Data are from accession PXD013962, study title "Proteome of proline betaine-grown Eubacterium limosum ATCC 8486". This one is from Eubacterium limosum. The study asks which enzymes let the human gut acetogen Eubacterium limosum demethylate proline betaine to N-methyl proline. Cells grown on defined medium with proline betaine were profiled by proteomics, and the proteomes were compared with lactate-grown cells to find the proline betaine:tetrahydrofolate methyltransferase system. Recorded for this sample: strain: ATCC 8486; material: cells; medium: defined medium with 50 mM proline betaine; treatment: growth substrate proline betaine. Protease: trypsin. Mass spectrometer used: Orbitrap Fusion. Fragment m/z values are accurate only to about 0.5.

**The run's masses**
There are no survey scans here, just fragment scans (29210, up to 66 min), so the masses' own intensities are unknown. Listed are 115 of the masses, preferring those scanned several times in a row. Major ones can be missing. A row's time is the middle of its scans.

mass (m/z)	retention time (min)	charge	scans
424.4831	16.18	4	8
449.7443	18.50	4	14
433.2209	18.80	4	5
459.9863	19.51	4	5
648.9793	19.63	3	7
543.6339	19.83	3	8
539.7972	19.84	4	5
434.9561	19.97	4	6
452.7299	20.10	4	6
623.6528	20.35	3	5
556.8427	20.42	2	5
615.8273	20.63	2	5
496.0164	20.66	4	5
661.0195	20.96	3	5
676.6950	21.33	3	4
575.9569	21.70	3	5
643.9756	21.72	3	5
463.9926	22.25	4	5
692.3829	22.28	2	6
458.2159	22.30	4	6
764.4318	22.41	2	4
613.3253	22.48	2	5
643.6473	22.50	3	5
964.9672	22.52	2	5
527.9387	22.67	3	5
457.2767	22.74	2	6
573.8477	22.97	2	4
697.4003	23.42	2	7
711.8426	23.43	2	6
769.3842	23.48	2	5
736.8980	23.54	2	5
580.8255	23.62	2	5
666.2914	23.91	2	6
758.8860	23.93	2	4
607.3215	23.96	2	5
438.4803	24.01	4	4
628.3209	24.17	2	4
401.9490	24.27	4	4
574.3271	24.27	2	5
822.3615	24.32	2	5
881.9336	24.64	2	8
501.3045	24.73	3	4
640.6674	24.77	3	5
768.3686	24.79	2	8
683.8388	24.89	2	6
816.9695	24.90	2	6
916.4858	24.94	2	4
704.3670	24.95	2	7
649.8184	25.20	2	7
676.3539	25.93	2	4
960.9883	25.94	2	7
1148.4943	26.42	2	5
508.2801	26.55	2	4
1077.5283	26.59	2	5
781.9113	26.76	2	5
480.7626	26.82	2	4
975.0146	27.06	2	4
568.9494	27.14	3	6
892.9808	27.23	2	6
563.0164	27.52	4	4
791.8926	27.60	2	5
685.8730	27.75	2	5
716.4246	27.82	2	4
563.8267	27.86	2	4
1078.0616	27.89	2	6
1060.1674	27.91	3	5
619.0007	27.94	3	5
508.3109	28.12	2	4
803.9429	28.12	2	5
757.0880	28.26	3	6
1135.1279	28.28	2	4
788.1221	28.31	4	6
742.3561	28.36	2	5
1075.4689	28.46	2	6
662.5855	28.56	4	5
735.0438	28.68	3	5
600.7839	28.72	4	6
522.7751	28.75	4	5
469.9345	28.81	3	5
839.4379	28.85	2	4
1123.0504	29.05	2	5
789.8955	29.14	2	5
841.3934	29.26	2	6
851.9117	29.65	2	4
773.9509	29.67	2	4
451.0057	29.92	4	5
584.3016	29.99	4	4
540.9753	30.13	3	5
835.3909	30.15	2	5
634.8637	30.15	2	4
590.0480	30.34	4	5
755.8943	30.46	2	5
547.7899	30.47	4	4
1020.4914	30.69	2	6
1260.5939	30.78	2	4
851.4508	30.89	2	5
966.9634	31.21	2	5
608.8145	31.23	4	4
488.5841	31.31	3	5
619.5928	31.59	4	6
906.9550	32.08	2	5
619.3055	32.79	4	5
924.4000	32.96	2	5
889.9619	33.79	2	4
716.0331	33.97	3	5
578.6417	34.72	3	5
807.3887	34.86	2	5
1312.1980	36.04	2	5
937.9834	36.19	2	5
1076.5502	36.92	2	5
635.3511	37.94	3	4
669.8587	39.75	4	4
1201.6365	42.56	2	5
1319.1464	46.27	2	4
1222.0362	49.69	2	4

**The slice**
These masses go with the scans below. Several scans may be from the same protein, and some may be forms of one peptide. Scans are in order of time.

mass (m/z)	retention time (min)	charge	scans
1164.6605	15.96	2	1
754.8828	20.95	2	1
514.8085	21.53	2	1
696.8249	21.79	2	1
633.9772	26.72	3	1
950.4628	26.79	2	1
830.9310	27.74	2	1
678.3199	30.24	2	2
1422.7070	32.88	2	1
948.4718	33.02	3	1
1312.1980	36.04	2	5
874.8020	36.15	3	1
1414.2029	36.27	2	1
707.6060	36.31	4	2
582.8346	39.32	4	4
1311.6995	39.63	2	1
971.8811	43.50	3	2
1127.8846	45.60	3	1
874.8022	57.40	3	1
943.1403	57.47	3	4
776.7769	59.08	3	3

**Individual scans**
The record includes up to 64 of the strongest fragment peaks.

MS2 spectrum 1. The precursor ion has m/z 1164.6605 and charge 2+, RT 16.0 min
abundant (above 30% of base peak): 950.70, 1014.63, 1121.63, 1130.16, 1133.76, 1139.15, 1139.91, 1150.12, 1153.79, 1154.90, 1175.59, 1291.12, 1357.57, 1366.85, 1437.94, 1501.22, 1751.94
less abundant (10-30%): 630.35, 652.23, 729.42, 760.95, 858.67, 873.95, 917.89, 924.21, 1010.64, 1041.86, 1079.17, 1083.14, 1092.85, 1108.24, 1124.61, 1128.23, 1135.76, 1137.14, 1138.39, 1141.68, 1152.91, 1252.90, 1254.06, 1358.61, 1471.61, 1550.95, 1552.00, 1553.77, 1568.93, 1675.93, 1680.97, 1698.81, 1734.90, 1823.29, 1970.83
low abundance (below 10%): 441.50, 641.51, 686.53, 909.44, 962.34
Top hit: TAIGSFGGSLANVPVVDLGTIVIK
Assignment confidence: 0.90
Fragment ions:
mz,ion
630.35,y(6)
858.67,y(8)
1135.76,y(11)-H2O
1153.79,y(11)
1175.59,b(13)
1252.90,y(12)
1254.06,y(12) isotope
1366.85,y(13)
1437.94,y(14)
1550.95,y(15)
1552.00,y(15) isotope
1568.93,b(17)-NH3
1680.97,b(18)-H2O
1698.81,b(18)
1751.94,y(18)

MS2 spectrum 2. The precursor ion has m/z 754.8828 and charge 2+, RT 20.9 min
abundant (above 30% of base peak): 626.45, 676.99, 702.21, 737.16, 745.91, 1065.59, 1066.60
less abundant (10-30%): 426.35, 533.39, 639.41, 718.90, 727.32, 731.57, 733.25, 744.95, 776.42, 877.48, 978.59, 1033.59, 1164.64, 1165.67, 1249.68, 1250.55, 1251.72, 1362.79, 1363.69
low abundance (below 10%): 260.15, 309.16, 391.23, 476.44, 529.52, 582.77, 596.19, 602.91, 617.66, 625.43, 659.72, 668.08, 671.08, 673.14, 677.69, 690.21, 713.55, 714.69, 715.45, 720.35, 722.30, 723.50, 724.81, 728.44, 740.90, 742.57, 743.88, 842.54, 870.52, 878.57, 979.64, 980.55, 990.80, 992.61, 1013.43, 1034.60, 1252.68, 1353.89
Top hit: GVTSVSTTHYSELK
Assignment confidence: 0.99
Fragment ions:
mz,ion
260.15,y(2)
426.35,b(5)-H2O
476.44,y(4)
533.39,y(9)^2+
582.77,y(10)^2+
625.43,b(12)^2+
626.45,y(11)^2+
639.41,y(5)
676.99,y(12)^2+
715.45,b(8)-H2O
745.91,parent-H2O^2+
776.42,y(6)
842.54,a(9)
870.52,b(9)
877.48,y(7)
878.57,y(7) isotope
978.59,y(8)
979.64,y(8) isotope
1033.59,b(10)
1034.60,b(10) isotope
1065.59,y(9)
1066.60,y(9) isotope
1164.64,y(10)
1165.67,y(10) isotope
1249.68,b(12)
1250.55,b(12) isotope
1251.72,y(11)
1252.68,y(11) isotope
1362.79,b(13)
1363.69,b(13) isotope

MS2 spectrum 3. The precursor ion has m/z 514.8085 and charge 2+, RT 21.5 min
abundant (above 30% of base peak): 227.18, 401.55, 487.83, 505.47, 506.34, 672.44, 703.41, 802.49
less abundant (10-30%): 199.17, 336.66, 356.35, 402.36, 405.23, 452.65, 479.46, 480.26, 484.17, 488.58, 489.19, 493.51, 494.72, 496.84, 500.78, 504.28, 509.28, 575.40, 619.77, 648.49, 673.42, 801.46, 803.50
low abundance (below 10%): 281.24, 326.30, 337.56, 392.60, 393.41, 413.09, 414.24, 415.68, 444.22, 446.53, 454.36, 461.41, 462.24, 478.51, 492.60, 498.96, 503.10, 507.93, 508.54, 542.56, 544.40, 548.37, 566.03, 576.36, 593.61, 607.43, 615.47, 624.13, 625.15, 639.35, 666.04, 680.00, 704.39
Top hit: LLVQAVNSGK
Assignment confidence: 0.99
Fragment ions:
mz,ion
199.17,a(2)
227.18,b(2)
326.30,b(3)
401.55,y(8)^2+
405.23,y(4)
454.36,b(4)
504.28,y(5)
505.47,parent-H2O^2+
575.40,y(6)
576.36,y(6) isotope
607.43,b(6)-NH3
703.41,y(7)
704.39,y(7) isotope
802.49,y(8)
803.50,y(8) isotope

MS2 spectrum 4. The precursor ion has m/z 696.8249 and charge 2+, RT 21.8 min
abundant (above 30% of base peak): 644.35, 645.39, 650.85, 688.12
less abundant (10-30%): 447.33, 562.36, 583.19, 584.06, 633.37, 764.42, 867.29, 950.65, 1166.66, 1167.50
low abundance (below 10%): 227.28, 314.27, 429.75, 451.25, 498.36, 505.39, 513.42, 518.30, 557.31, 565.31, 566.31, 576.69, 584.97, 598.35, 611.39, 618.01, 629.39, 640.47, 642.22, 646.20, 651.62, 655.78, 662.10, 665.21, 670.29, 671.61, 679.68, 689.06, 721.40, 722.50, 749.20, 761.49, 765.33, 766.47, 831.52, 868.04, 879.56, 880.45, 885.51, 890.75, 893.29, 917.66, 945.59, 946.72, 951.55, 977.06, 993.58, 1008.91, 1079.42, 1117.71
Top hit: ILSEGEMADNASR
Assignment confidence: 0.99
Fragment ions:
mz,ion
227.28,b(2)
314.27,b(3)
447.33,y(4)
562.36,y(5)
584.06,y(11)^2+
611.39,b(6)-H2O
629.39,b(6)
633.37,y(6)
640.47,y(12)^2+
688.12,parent-H2O^2+
764.42,y(7)
765.33,y(7) isotope
831.52,b(8)
950.65,y(9)
951.55,y(9) isotope
1166.66,y(11)
1167.50,y(11) isotope

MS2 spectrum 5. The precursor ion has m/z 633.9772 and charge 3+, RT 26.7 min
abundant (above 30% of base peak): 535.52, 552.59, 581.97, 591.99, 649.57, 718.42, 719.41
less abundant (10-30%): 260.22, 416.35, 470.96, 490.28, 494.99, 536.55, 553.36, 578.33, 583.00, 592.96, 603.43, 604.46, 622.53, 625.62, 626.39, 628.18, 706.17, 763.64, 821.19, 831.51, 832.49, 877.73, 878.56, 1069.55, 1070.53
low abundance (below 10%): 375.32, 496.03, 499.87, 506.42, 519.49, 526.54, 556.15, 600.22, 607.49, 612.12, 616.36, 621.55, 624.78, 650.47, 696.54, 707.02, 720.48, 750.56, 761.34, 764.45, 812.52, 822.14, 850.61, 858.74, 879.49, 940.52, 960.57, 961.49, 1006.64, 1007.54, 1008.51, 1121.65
Top hit: IARPEEDEELDIDDIK
Assignment confidence: 0.99
Fragment ions:
mz,ion
260.22,y(2)
375.32,y(3)
416.35,y(7)^2+
470.96,b(8)^2+
490.28,y(4)
535.52,b(9)^2+
591.99,b(10)^2+
603.43,y(5)
604.46,y(5) isotope
628.18,parent-H2O^3+
649.57,b(11)^2+
696.54,b(6)
706.17,b(12)^2+
718.42,y(6)
719.41,y(6) isotope
763.64,b(13)^2+
821.19,b(14)^2+
831.51,y(7)
832.49,y(7) isotope
858.74,y(14)^2+
877.73,b(15)^2+
940.52,b(8)
960.57,y(8)
1069.55,b(9)
1070.53,b(9) isotope

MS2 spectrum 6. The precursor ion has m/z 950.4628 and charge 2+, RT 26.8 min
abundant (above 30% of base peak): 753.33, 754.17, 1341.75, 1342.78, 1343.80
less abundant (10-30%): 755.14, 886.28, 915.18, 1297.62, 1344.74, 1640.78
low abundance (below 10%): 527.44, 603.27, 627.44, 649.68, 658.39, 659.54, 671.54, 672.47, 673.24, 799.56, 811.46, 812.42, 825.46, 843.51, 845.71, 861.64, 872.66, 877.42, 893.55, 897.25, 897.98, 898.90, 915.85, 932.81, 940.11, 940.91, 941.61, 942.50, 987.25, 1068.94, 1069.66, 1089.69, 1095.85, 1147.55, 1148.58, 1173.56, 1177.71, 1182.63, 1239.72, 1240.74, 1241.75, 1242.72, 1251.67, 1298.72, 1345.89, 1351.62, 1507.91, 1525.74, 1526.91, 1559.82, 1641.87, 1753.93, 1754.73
Top hit: IARPEEDEELDIDDIK
Assignment confidence: 0.99
Fragment ions:
mz,ion
603.27,y(5)
811.46,b(7)
812.42,b(7) isotope
941.61,parent-H2O^2+
1069.66,b(9)
1089.69,y(9)
1182.63,b(10)
1297.62,b(11)
1298.72,b(11) isotope
1525.74,b(13)
1526.91,b(13) isotope
1559.82,y(13)
1640.78,b(14)
1641.87,b(14) isotope
1753.93,b(15)
1754.73,b(15) isotope

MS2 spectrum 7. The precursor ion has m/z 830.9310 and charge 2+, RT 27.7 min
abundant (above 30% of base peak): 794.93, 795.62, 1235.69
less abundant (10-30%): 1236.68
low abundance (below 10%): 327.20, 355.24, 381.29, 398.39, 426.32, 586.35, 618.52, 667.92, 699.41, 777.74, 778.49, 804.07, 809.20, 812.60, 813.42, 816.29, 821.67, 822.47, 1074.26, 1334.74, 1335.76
Top hit: AAALVPNETVYEVER
Assignment confidence: 0.60
Competing matches: anything else (prob. 0.40)
Fragment ions:
mz,ion
327.20,b(4)
398.39,a(5)
426.32,b(5)
795.62,y(14)^2+
1235.69,y(10)
1236.68,y(10) isotope
1334.74,y(11)
1335.76,y(11) isotope

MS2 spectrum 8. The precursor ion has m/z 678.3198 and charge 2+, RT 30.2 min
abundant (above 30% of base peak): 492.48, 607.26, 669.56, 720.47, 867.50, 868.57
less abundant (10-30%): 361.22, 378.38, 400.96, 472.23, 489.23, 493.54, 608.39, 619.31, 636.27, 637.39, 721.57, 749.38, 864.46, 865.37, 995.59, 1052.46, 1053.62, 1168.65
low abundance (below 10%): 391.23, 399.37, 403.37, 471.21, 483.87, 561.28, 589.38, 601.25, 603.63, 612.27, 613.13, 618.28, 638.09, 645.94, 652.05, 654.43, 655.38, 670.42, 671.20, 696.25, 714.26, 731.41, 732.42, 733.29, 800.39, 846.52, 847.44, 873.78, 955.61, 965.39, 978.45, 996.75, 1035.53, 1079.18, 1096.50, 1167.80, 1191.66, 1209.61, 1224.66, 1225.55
Top hit: MGDGQFIDTMIK
Assignment confidence: 0.99
Fragment ions:
mz,ion
361.22,b(4)
391.23,y(3)
471.21,b(5)-H2O
472.23,b(5)-NH3
489.23,b(5)
492.48,y(4)
493.54,y(4) isotope
589.38,y(5)-H2O
607.26,y(5)
608.39,y(5) isotope
618.28,b(6)-H2O
619.31,b(6)-NH3
636.27,b(6)
669.56,parent-H2O^2+
720.47,y(6)
721.57,y(6) isotope
731.41,b(7)-H2O
732.42,b(7)-NH3
749.38,b(7)
846.52,b(8)-H2O
864.46,b(8)
865.37,b(8) isotope
867.50,y(7)
868.57,y(7) isotope
965.39,b(9)
995.59,y(8)
996.75,y(8) isotope
1035.53,y(9)-NH3
1052.46,y(9)
1053.62,y(9) isotope
1096.50,b(10)
1191.66,b(11)-H2O
1209.61,b(11)
1224.66,y(11)
1225.55,y(11) isotope

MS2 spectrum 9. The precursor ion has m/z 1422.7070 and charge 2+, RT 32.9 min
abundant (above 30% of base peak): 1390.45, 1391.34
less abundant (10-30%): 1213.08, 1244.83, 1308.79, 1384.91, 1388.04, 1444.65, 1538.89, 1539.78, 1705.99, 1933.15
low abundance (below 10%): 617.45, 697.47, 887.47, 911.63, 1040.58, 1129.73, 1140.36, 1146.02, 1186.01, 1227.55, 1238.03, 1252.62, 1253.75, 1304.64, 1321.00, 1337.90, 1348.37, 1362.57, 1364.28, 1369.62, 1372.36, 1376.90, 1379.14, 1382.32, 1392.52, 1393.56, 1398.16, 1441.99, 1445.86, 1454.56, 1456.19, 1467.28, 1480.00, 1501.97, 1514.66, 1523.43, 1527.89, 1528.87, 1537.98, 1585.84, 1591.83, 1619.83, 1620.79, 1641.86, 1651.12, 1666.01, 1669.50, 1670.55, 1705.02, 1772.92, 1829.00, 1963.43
Top hit: AGVKPEDVDEVLM(ox)GC(cam)VLQAAQGQSVAR with an M+1 precursor
Assignment confidence: 0.99
Fragment ions:
mz,ion
617.45,y(6)
697.47,b(7)
887.47,y(9)
911.63,b(9)
1040.58,b(10)
1227.55,y(12)
1244.83,y(23)^2+
1252.62,b(12)
1253.75,b(12) isotope
1308.79,y(24)^2+
1369.62,y(13)-H2O
1388.04,y(13)
1444.65,y(14)
1591.83,y(15)
1705.02,y(16)
1829.00,b(17)
1933.15,y(18)

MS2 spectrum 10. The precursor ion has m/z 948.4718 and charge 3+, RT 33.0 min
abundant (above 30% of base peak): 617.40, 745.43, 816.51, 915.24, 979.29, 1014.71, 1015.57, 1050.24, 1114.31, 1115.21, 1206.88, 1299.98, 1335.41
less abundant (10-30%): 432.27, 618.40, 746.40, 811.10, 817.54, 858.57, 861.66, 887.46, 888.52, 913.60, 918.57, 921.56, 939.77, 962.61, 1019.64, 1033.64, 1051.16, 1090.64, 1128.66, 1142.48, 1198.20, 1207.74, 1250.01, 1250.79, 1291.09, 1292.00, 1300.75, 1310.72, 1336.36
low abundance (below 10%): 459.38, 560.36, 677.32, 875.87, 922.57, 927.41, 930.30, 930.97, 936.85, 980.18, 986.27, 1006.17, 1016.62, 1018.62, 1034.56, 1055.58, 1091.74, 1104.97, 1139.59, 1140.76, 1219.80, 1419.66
Top hit: AGVKPEDVDEVLM(ox)GC(cam)VLQAAQGQSVAR
Assignment confidence: 0.90
Fragment ions:
mz,ion
432.27,y(4)
560.36,y(5)
617.40,y(6)
618.40,y(6) isotope
745.43,y(7)
746.40,y(7) isotope
816.51,y(8)
817.54,y(8) isotope
858.57,b(16)^2+
887.46,y(9)
888.52,y(9) isotope
915.24,b(17)^2+
979.29,b(18)^2+
1014.71,b(19)^2+
1015.57,y(10)
1016.62,y(10) isotope
1050.24,b(20)^2+
1114.31,b(21)^2+
1128.66,y(11)
1139.59,b(11)
1142.48,b(22)^2+
1206.88,b(23)^2+
1250.01,b(24)^2+
1299.98,b(25)^2+
1335.41,b(26)^2+

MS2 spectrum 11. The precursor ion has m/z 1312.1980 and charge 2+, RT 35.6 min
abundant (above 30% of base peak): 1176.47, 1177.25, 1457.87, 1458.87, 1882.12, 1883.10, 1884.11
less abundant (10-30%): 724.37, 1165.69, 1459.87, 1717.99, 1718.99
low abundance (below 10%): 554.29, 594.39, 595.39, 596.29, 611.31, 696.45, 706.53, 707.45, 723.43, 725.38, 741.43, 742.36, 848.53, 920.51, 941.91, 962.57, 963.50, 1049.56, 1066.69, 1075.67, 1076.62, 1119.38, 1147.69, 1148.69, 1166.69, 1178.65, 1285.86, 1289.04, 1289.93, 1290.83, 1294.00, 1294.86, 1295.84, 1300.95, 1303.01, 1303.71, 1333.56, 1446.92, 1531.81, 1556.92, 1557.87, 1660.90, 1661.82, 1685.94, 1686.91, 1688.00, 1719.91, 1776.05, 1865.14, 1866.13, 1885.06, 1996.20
Top hit: QSAVNAGIPVEVPALTLN(deam)NLC(cam)GSGLK
Assignment confidence: 0.60
Competing matches: QSAVNAGIPVEVPALTLNNLC(cam)GSGLK with an M+1 precursor (prob. 0.25); anything else (prob. 0.15)
Either deamidation, or the instrument picked a heavier isotope.
Fragment ions, assuming the first:
mz,ion
554.29,b(6)-NH3
611.31,b(7)-NH3
723.43,b(8)-H2O
724.37,b(8)-NH3
725.38,b(8)-NH3 isotope
741.43,b(8)
742.36,b(8) isotope
848.53,y(8)
920.51,b(10)-NH3
963.50,y(9)
1049.56,b(11)-NH3
1066.69,b(11)
1076.62,y(10)
1147.69,b(12)-H2O
1148.69,b(12)-NH3
1165.69,b(12)
1166.69,b(12) isotope
1446.92,b(15)
1458.87,y(14)
1459.87,y(14) isotope
1557.87,y(15)
1660.90,b(17)
1661.82,b(17) isotope
1686.91,y(16)
1688.00,y(16) isotope
1776.05,b(18)
1865.14,y(18)-H2O
1866.13,y(18)-H2O isotope
1996.20,y(19)

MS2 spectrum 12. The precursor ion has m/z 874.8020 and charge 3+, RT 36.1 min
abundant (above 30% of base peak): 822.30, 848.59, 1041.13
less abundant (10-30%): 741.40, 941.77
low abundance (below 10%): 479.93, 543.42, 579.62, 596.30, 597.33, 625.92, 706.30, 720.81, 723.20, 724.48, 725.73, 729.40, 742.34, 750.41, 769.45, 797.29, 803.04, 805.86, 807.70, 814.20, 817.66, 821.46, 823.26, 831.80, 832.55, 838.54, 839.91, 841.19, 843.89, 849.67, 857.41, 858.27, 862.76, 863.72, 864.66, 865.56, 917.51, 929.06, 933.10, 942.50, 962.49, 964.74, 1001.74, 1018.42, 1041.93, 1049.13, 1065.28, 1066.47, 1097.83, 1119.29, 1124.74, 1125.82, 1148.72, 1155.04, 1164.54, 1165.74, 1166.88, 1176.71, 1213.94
Top hit: QSAVNAGIPVEVPALTLNNLC(cam)GSGLK
Assignment confidence: 0.90
Fragment ions:
mz,ion
741.40,b(8)
742.34,b(8) isotope
822.30,b(17)-H2O^2+
838.54,b(9)
848.59,y(8)
849.67,y(8) isotope
941.77,y(18)^2+
962.49,y(9)
1066.47,b(11)
1165.74,b(12)
1166.88,b(12) isotope
1176.71,y(11)

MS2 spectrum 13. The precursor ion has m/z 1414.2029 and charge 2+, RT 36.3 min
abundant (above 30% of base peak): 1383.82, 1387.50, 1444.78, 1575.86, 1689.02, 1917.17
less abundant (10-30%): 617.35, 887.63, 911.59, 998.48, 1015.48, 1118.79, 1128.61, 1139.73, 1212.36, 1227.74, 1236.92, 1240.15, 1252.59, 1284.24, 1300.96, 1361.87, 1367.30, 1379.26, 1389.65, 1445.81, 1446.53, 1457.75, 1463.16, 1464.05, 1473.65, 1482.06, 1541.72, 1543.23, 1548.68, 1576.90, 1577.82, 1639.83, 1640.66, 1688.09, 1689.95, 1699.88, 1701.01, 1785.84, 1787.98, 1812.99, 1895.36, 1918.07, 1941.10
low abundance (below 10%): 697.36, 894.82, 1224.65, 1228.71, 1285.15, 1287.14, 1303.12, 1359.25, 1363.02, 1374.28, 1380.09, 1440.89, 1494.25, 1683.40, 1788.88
Compared with scan 10, this peptide measures about 16.00 Da lighter. Recurring here: that scan's b(11), y(6), y(9), y(10) and y(11).
Top hit: AGVKPEDVDEVLMGC(cam)VLQAAQGQSVAR
Assignment confidence: 0.99
Fragment ions:
mz,ion
617.35,y(6)
697.36,b(7)
887.63,y(9)
894.82,y(17)^2+
911.59,b(9)
1015.48,y(10)
1128.61,y(11)
1139.73,b(11)
1224.65,a(12)
1227.74,y(12)
1228.71,y(12) isotope
1236.92,y(23)^2+
1252.59,b(12)
1300.96,y(24)^2+
1383.82,b(13)
1387.50,y(13)
1440.89,b(14)
1444.78,y(14)
1445.81,y(14) isotope
1575.86,y(15)
1576.90,y(15) isotope
1689.02,y(16)
1689.95,y(16) isotope
1699.88,b(16)
1701.01,b(16) isotope
1787.98,y(17)
1788.88,y(17) isotope
1812.99,b(17)
1917.17,y(18)
1918.07,y(18) isotope
1941.10,b(18)

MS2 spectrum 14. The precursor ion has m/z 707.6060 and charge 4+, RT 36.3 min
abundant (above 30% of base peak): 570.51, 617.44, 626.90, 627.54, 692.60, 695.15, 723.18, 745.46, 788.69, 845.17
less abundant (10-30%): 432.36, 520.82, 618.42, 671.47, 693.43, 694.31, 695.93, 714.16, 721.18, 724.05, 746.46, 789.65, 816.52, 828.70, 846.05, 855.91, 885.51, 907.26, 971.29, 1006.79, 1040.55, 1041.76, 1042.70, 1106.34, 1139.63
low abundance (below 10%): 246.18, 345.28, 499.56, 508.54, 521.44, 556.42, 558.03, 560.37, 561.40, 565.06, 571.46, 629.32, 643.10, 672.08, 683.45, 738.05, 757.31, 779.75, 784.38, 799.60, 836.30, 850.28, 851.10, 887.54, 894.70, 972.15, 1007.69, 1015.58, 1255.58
The same neutral mass as scan 13, at another charge and at about the same time. Shared peaks include scan 13's b(11), y(6), y(9) and y(10).
Top hit: AGVKPEDVDEVLMGC(cam)VLQAAQGQSVAR
Assignment confidence: 0.99
Fragment ions:
mz,ion
246.18,y(2)
345.28,y(3)
432.36,y(4)
508.54,y(10)^2+
520.82,b(10)^2+
560.37,y(5)
565.06,y(11)^2+
570.51,b(11)^2+
617.44,y(6)
618.42,y(6) isotope
626.90,b(12)^2+
683.45,b(13)-H2O^2+
692.60,b(13)^2+
694.31,y(13)^2+
714.16,y(14)-H2O^2+
721.18,b(14)^2+
723.18,y(14)^2+
745.46,y(7)
746.46,y(7) isotope
788.69,y(15)^2+
799.60,y(8)-NH3
816.52,y(8)
845.17,y(16)^2+
887.54,y(9)
907.26,b(17)^2+
971.29,b(18)^2+
1006.79,b(19)^2+
1015.58,y(10)
1040.55,b(10)
1106.34,b(21)^2+
1139.63,b(11)

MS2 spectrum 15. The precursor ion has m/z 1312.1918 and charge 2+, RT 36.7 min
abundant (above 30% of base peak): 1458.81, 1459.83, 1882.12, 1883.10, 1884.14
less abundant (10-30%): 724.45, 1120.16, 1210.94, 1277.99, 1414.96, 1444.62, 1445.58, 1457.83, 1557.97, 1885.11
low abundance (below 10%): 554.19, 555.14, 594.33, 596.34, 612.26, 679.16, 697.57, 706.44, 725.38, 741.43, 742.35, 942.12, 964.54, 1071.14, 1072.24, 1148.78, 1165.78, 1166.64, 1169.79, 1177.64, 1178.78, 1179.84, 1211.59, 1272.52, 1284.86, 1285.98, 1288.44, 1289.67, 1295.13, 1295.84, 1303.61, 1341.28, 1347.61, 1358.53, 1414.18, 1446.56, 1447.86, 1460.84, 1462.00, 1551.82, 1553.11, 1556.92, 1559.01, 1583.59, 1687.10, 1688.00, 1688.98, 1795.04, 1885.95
Top hit: QSAVNAGIPVEVPALTLNN(deam)LC(cam)GSGLK
Assignment confidence: 0.15
Competing matches: QSAVNAGIPVEVPALTLN(deam)NLC(cam)GSGLK (prob. 0.10); QSAVN(deam)AGIPVEVPALTLNNLC(cam)GSGLK (prob. 0.10); anything else (prob. 0.65)
Localization is not certain.
Fragment ions, assuming the first:
mz,ion
724.45,b(8)-NH3
725.38,b(8)-NH3 isotope
741.43,b(8)
942.12,y(18)^2+
1148.78,b(12)-NH3
1165.78,b(12)
1177.64,y(11)
1458.81,y(14)
1459.83,y(14) isotope
1557.97,y(15)
1559.01,y(15) isotope
1687.10,y(16)
1688.00,y(16) isotope
1883.10,y(18)
1884.14,y(18) isotope

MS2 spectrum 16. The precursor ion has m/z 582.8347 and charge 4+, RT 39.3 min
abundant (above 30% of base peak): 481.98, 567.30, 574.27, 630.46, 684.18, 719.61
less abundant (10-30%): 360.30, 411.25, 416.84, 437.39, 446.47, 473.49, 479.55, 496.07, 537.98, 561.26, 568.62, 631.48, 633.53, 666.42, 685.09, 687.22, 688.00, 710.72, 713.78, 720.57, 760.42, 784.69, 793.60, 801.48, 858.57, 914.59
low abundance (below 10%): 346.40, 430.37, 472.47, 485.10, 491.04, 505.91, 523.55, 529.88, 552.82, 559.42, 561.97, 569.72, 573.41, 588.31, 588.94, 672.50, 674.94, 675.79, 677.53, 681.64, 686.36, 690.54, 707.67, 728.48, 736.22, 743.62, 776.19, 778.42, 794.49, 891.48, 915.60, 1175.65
Same neutral mass as scan 1, at another charge, but 23 min later. Shared peaks include scan 1's b(13), y(6) and y(8).
Top hit: TAIGSFGGSLANVPVVDLGTIVIK
Assignment confidence: 0.90
Fragment ions:
mz,ion
430.37,b(5)
472.47,y(4)
479.55,y(9)^2+
481.98,b(11)^2+
529.88,b(12)-H2O^2+
559.42,b(6)-H2O
573.41,y(5)
588.31,b(13)^2+
630.46,y(6)
631.48,y(6) isotope
674.94,y(13)-H2O^2+
677.53,b(15)-H2O^2+
684.18,y(13)^2+
686.36,b(15)^2+
719.61,y(14)^2+
736.22,b(16)^2+
743.62,y(7)
760.42,b(9)-H2O
776.19,y(15)^2+
778.42,b(9)
793.60,b(17)^2+
858.57,y(8)
891.48,b(10)
1175.65,b(13)

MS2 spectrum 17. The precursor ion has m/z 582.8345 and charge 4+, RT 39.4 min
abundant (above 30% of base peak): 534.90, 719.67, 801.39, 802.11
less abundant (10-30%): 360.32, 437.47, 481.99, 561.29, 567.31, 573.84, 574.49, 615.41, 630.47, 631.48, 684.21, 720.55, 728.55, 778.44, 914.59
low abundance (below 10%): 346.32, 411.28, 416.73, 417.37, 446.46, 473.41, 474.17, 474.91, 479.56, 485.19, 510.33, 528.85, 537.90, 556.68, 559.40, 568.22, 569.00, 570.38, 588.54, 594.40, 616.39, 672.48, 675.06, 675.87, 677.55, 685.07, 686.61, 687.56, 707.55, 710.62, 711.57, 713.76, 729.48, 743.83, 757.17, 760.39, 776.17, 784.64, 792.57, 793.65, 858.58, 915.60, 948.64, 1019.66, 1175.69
Same precursor as scan 16 and at about the same time. Recurring here: scan 16's b(13)^2+, b(15)^2+, b(17)^2+, y(6), y(8), y(13)^2+, y(14)^2+ and y(15)^2+.
Top hit: TAIGSFGGSLANVPVVDLGTIVIK
Assignment confidence: 0.90
Fragment ions:
mz,ion
446.46,b(10)^2+
481.99,b(11)^2+
559.40,b(6)-H2O
588.54,b(13)^2+
630.47,y(6)
631.48,y(6) isotope
684.21,y(13)^2+
686.61,b(15)^2+
710.62,y(14)-H2O^2+
719.67,y(14)^2+
760.39,b(9)-H2O
776.17,y(15)^2+
778.44,b(9)
793.65,b(17)^2+
858.58,y(8)
1175.69,b(13)

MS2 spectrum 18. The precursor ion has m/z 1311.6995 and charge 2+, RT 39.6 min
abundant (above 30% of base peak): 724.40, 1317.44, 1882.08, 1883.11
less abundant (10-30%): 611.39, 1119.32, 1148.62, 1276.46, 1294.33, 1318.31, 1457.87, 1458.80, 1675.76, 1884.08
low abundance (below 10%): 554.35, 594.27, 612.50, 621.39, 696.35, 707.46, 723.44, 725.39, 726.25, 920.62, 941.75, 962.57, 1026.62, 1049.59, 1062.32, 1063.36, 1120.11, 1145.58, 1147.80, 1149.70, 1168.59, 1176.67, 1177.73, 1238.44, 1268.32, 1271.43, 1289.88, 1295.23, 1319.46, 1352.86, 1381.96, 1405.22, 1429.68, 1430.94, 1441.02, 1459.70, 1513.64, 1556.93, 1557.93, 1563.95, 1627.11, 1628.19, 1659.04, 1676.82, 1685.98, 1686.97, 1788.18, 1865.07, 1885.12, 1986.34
Same neutral mass as scan 12, at another charge, but 3 min later. Shared peaks include scan 12's y(9), y(11) and y(18)^2+.
Top hit: QSAVNAGIPVEVPALTLNNLC(cam)GSGLK
Assignment confidence: 0.90
Fragment ions:
mz,ion
554.35,b(6)-NH3
611.39,b(7)-NH3
612.50,b(7)-NH3 isotope
621.39,y(6)
723.44,b(8)-H2O
724.40,b(8)-NH3
725.39,b(8)-NH3 isotope
920.62,b(10)-NH3
941.75,y(18)^2+
962.57,y(9)
1026.62,y(20)^2+
1049.59,b(11)-NH3
1062.32,y(21)^2+
1119.32,y(22)^2+
1148.62,b(12)-NH3
1149.70,b(12)-NH3 isotope
1176.67,y(11)
1177.73,y(11) isotope
1289.88,y(12)
1457.87,y(14)
1458.80,y(14) isotope
1556.93,y(15)
1557.93,y(15) isotope
1685.98,y(16)
1686.97,y(16) isotope
1882.08,y(18)
1883.11,y(18) isotope

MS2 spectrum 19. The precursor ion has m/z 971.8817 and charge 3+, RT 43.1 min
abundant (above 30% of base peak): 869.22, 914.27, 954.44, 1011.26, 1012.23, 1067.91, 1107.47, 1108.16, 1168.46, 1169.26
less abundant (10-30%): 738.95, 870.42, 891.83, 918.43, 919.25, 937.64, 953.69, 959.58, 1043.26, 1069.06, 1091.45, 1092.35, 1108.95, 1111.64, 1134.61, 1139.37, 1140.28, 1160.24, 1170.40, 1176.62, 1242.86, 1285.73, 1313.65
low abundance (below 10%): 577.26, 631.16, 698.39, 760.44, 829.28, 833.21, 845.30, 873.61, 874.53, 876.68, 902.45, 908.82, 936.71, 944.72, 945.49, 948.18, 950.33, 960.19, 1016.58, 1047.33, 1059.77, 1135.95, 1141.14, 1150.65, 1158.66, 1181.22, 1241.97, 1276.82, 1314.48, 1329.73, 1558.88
Top hit: TAIGSFGGSLANVPVVDLGTIVIKEALNR with an M+2 precursor
Assignment confidence: 0.65
Competing matches: TAIGSFGGSLAN(deam)VPVVDLGTIVIKEALNR with an M+1 precursor (prob. 0.25)
Either deamidation, or the instrument picked a heavier isotope.
Fragment ions, assuming the first:
mz,ion
577.26,b(6)
869.22,y(16)^2+
914.27,y(27)^3+
918.43,y(17)^2+
937.64,y(28)^3+
1011.26,y(19)^2+
1067.91,y(20)^2+
1111.64,y(21)^2+
1158.66,b(13)-NH3
1168.46,y(23)^2+
1241.97,y(24)^2+
1313.65,y(26)^2+

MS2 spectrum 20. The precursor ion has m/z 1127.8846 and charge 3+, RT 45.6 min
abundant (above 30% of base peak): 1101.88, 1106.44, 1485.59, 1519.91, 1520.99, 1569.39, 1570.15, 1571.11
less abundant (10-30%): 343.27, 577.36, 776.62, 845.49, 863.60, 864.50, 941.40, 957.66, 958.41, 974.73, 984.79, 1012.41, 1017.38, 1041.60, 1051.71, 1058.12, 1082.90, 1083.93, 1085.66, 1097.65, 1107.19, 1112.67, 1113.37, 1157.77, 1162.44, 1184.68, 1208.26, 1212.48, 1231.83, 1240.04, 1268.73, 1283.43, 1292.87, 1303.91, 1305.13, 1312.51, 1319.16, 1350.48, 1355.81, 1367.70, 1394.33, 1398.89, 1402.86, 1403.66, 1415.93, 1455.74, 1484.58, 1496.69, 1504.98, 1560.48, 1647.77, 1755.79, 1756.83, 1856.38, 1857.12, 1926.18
Top hit: C(cam)INLAAAMIQAGEADIIVAGGMESMSGAAYAVPK with an M+1 precursor
Assignment confidence: 0.90
Fragment ions:
mz,ion
343.27,y(3)
577.36,y(5)
776.62,y(8)
845.49,b(8) or y(9)-H2O
863.60,y(9)
941.40,b(9)-NH3
958.41,b(9)
1083.93,y(22)^2+
1112.67,y(23)^2+
1157.77,b(11)
1212.48,y(25)^2+
1268.73,y(26)^2+
1402.86,b(29)^2+
1455.74,y(15)
1484.58,b(30)^2+
1519.91,b(31)^2+
1560.48,b(32)-H2O^2+
1569.39,b(32)^2+
1755.79,b(17)
1756.83,b(17) isotope

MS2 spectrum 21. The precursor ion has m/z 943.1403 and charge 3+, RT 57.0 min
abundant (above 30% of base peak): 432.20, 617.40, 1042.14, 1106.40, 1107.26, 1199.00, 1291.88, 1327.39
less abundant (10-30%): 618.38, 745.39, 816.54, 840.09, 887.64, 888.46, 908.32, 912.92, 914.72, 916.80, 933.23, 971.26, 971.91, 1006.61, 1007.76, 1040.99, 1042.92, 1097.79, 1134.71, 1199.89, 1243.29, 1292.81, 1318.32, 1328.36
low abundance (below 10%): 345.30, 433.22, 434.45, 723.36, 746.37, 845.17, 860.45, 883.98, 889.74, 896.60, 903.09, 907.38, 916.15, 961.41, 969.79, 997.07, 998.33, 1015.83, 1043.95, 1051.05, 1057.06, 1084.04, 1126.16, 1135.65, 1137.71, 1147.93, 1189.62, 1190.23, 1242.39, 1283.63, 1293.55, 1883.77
The same neutral mass as scan 14, in a different charge state, but 21 min later. Recurring here: scan 14's y(3), y(4), y(6), y(7), y(8), y(9), y(14)^2+ and y(16)^2+.
Top hit: AGVKPEDVDEVLMGC(cam)VLQAAQGQSVAR
Assignment confidence: 0.90
Fragment ions:
mz,ion
345.30,y(3)
432.20,y(4)
433.22,y(4) isotope
617.40,y(6)
618.38,y(6) isotope
723.36,y(14)^2+
745.39,y(7)
746.37,y(7) isotope
816.54,y(8)
845.17,y(16)^2+
887.64,y(9)
888.46,y(9) isotope
907.38,b(17)^2+
971.26,b(18)^2+
1006.61,b(19)^2+
1042.14,b(20)^2+
1057.06,y(20)-H2O^2+
1106.40,b(21)^2+
1134.71,b(22)^2+
1189.62,b(23)-H2O^2+
1199.00,b(23)^2+
1242.39,b(24)^2+
1291.88,b(25)^2+
1318.32,b(26)-H2O^2+
1327.39,b(26)^2+

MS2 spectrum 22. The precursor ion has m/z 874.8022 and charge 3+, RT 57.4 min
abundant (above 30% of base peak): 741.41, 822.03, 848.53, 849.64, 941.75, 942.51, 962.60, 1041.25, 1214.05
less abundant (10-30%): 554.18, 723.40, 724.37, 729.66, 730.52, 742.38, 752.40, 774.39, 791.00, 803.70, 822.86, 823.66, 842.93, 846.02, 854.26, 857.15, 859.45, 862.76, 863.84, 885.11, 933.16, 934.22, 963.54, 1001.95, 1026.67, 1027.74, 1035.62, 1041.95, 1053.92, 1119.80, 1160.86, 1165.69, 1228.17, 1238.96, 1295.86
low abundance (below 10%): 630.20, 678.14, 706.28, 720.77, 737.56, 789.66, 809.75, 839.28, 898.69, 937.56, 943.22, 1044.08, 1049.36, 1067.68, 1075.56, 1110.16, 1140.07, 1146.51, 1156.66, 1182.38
The same neutral mass as scan 18, at another charge, but 18 min later. The peaks in common include that scan's y(9), y(18)^2+ and y(20)^2+.
Top hit: QSAVNAGIPVEVPALTLNNLC(cam)GSGLK
Assignment confidence: 0.90
Fragment ions:
mz,ion
723.40,b(8)-H2O
724.37,b(8)-NH3 or b(15)^2+
729.66,y(14)^2+
741.41,b(8)
742.38,b(8) isotope
822.03,b(17)-H2O^2+
848.53,y(8)
849.64,y(8) isotope
937.56,b(10)
941.75,y(18)^2+
962.60,y(9)
963.54,y(9) isotope
1001.95,b(20)^2+
1026.67,y(20)^2+
1075.56,y(10)
1110.16,b(22)^2+ or y(22)-H2O^2+
1165.69,b(12)
1182.38,b(24)^2+
1238.96,b(25)^2+ or y(25)-H2O^2+

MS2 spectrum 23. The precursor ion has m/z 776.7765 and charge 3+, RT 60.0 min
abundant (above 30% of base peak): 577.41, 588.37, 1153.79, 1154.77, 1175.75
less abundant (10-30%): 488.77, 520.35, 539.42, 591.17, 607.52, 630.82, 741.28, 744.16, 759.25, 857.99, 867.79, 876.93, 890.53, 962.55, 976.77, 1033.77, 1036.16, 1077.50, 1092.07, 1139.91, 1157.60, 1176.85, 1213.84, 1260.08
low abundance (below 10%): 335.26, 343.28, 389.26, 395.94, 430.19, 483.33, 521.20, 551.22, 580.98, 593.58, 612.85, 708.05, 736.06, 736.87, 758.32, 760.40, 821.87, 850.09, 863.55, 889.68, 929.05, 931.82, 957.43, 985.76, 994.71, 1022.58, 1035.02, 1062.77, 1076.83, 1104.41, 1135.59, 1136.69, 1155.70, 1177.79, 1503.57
Same neutral mass as scan 16, in a different charge state, but 21 min later. The peaks in common include that scan's b(13), b(13)^2+ and b(16)^2+.
Top hit: TAIGSFGGSLANVPVVDLGTIVIK
Assignment confidence: 0.90
Fragment ions:
mz,ion
343.28,b(4)
577.41,b(6)
588.37,b(13)^2+
736.06,b(16)^2+
850.09,b(18)^2+
863.55,a(10)
867.79,y(18)-H2O^2+
876.93,y(18)^2+
929.05,b(20)^2+
962.55,b(11)
976.77,b(21)-H2O^2+
985.76,b(21)^2+
1035.02,b(22)^2+
1076.83,b(12)
1092.07,b(23)^2+
1153.79,y(11)
1154.77,y(11) isotope
1175.75,b(13)
1176.85,b(13) isotope

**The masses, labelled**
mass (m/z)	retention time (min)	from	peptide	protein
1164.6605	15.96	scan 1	TAIGSFGGSLANVPVVDLGTIVIK	Acetyl-CoA acetyltransferase (A0AAC9QRC8)
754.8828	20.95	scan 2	GVTSVSTTHYSELK	mutS2
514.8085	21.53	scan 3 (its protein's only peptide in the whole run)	LLVQAVNSGK	Peptidase (A0AAC9W4Q7) (rests on one peptide)
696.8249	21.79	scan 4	ILSEGEMADNASR	mutS2
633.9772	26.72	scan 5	IARPEEDEELDIDDIK	mutS2
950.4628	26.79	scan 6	IARPEEDEELDIDDIK	mutS2
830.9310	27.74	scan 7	AAALVPNETVYEVER (uncertain)	mutS2, if the peptide is right
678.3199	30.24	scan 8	MGDGQFIDTMIK	Acetyl-CoA acetyltransferase (A0AAC9QRC8)
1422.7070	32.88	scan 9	AGVKPEDVDEVLM(ox)GC(cam)VLQAAQGQSVAR with an M+1 precursor	Acetyl-CoA acetyltransferase (A0AAC9QRC8)
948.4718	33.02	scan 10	AGVKPEDVDEVLM(ox)GC(cam)VLQAAQGQSVAR	Acetyl-CoA acetyltransferase (A0AAC9QRC8)
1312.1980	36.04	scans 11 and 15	QSAVNAGIPVEVPALTLN(deam)NLC(cam)GSGLK (uncertain)	Acetyl-CoA acetyltransferase (A0AAC9QRC8)
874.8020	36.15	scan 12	QSAVNAGIPVEVPALTLNNLC(cam)GSGLK	Acetyl-CoA acetyltransferase (A0AAC9QRC8)
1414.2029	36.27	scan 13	AGVKPEDVDEVLMGC(cam)VLQAAQGQSVAR	Acetyl-CoA acetyltransferase (A0AAC9QRC8)
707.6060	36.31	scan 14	AGVKPEDVDEVLMGC(cam)VLQAAQGQSVAR	Acetyl-CoA acetyltransferase (A0AAC9QRC8)
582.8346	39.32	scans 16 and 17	TAIGSFGGSLANVPVVDLGTIVIK	Acetyl-CoA acetyltransferase (A0AAC9QRC8)
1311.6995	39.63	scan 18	QSAVNAGIPVEVPALTLNNLC(cam)GSGLK	Acetyl-CoA acetyltransferase (A0AAC9QRC8)
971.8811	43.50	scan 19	TAIGSFGGSLANVPVVDLGTIVIKEALNR with an M+2 precursor (uncertain)	Acetyl-CoA acetyltransferase (A0AAC9QRC8)
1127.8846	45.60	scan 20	C(cam)INLAAAMIQAGEADIIVAGGMESMSGAAYAVPK with an M+1 precursor	Acetyl-CoA acetyltransferase (A0AAC9QRC8)
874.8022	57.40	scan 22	QSAVNAGIPVEVPALTLNNLC(cam)GSGLK	Acetyl-CoA acetyltransferase (A0AAC9QRC8)
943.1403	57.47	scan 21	AGVKPEDVDEVLMGC(cam)VLQAAQGQSVAR	Acetyl-CoA acetyltransferase (A0AAC9QRC8)
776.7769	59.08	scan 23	TAIGSFGGSLANVPVVDLGTIVIK	Acetyl-CoA acetyltransferase (A0AAC9QRC8)

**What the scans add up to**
- Scans 1, 8, 9, 10, 11, 12, 13, 14, 16, 17, 18, 19, 20, 21, 22 and 23: 6 peptides of Acetyl-CoA acetyltransferase (B2M23_01195, A0AAC9QRC8). These scans cover residues 13-128 and 135-146 of its 393 residues. Scan 15 may belong here too.
- Scans 2, 4, 5 and 6: 3 peptides of Endonuclease MutS2 (mutS2, A0ABT5ULN1). These scans cover residues 139-151, 440-453 and 630-645 of its 789 residues. Scan 7 may belong here too.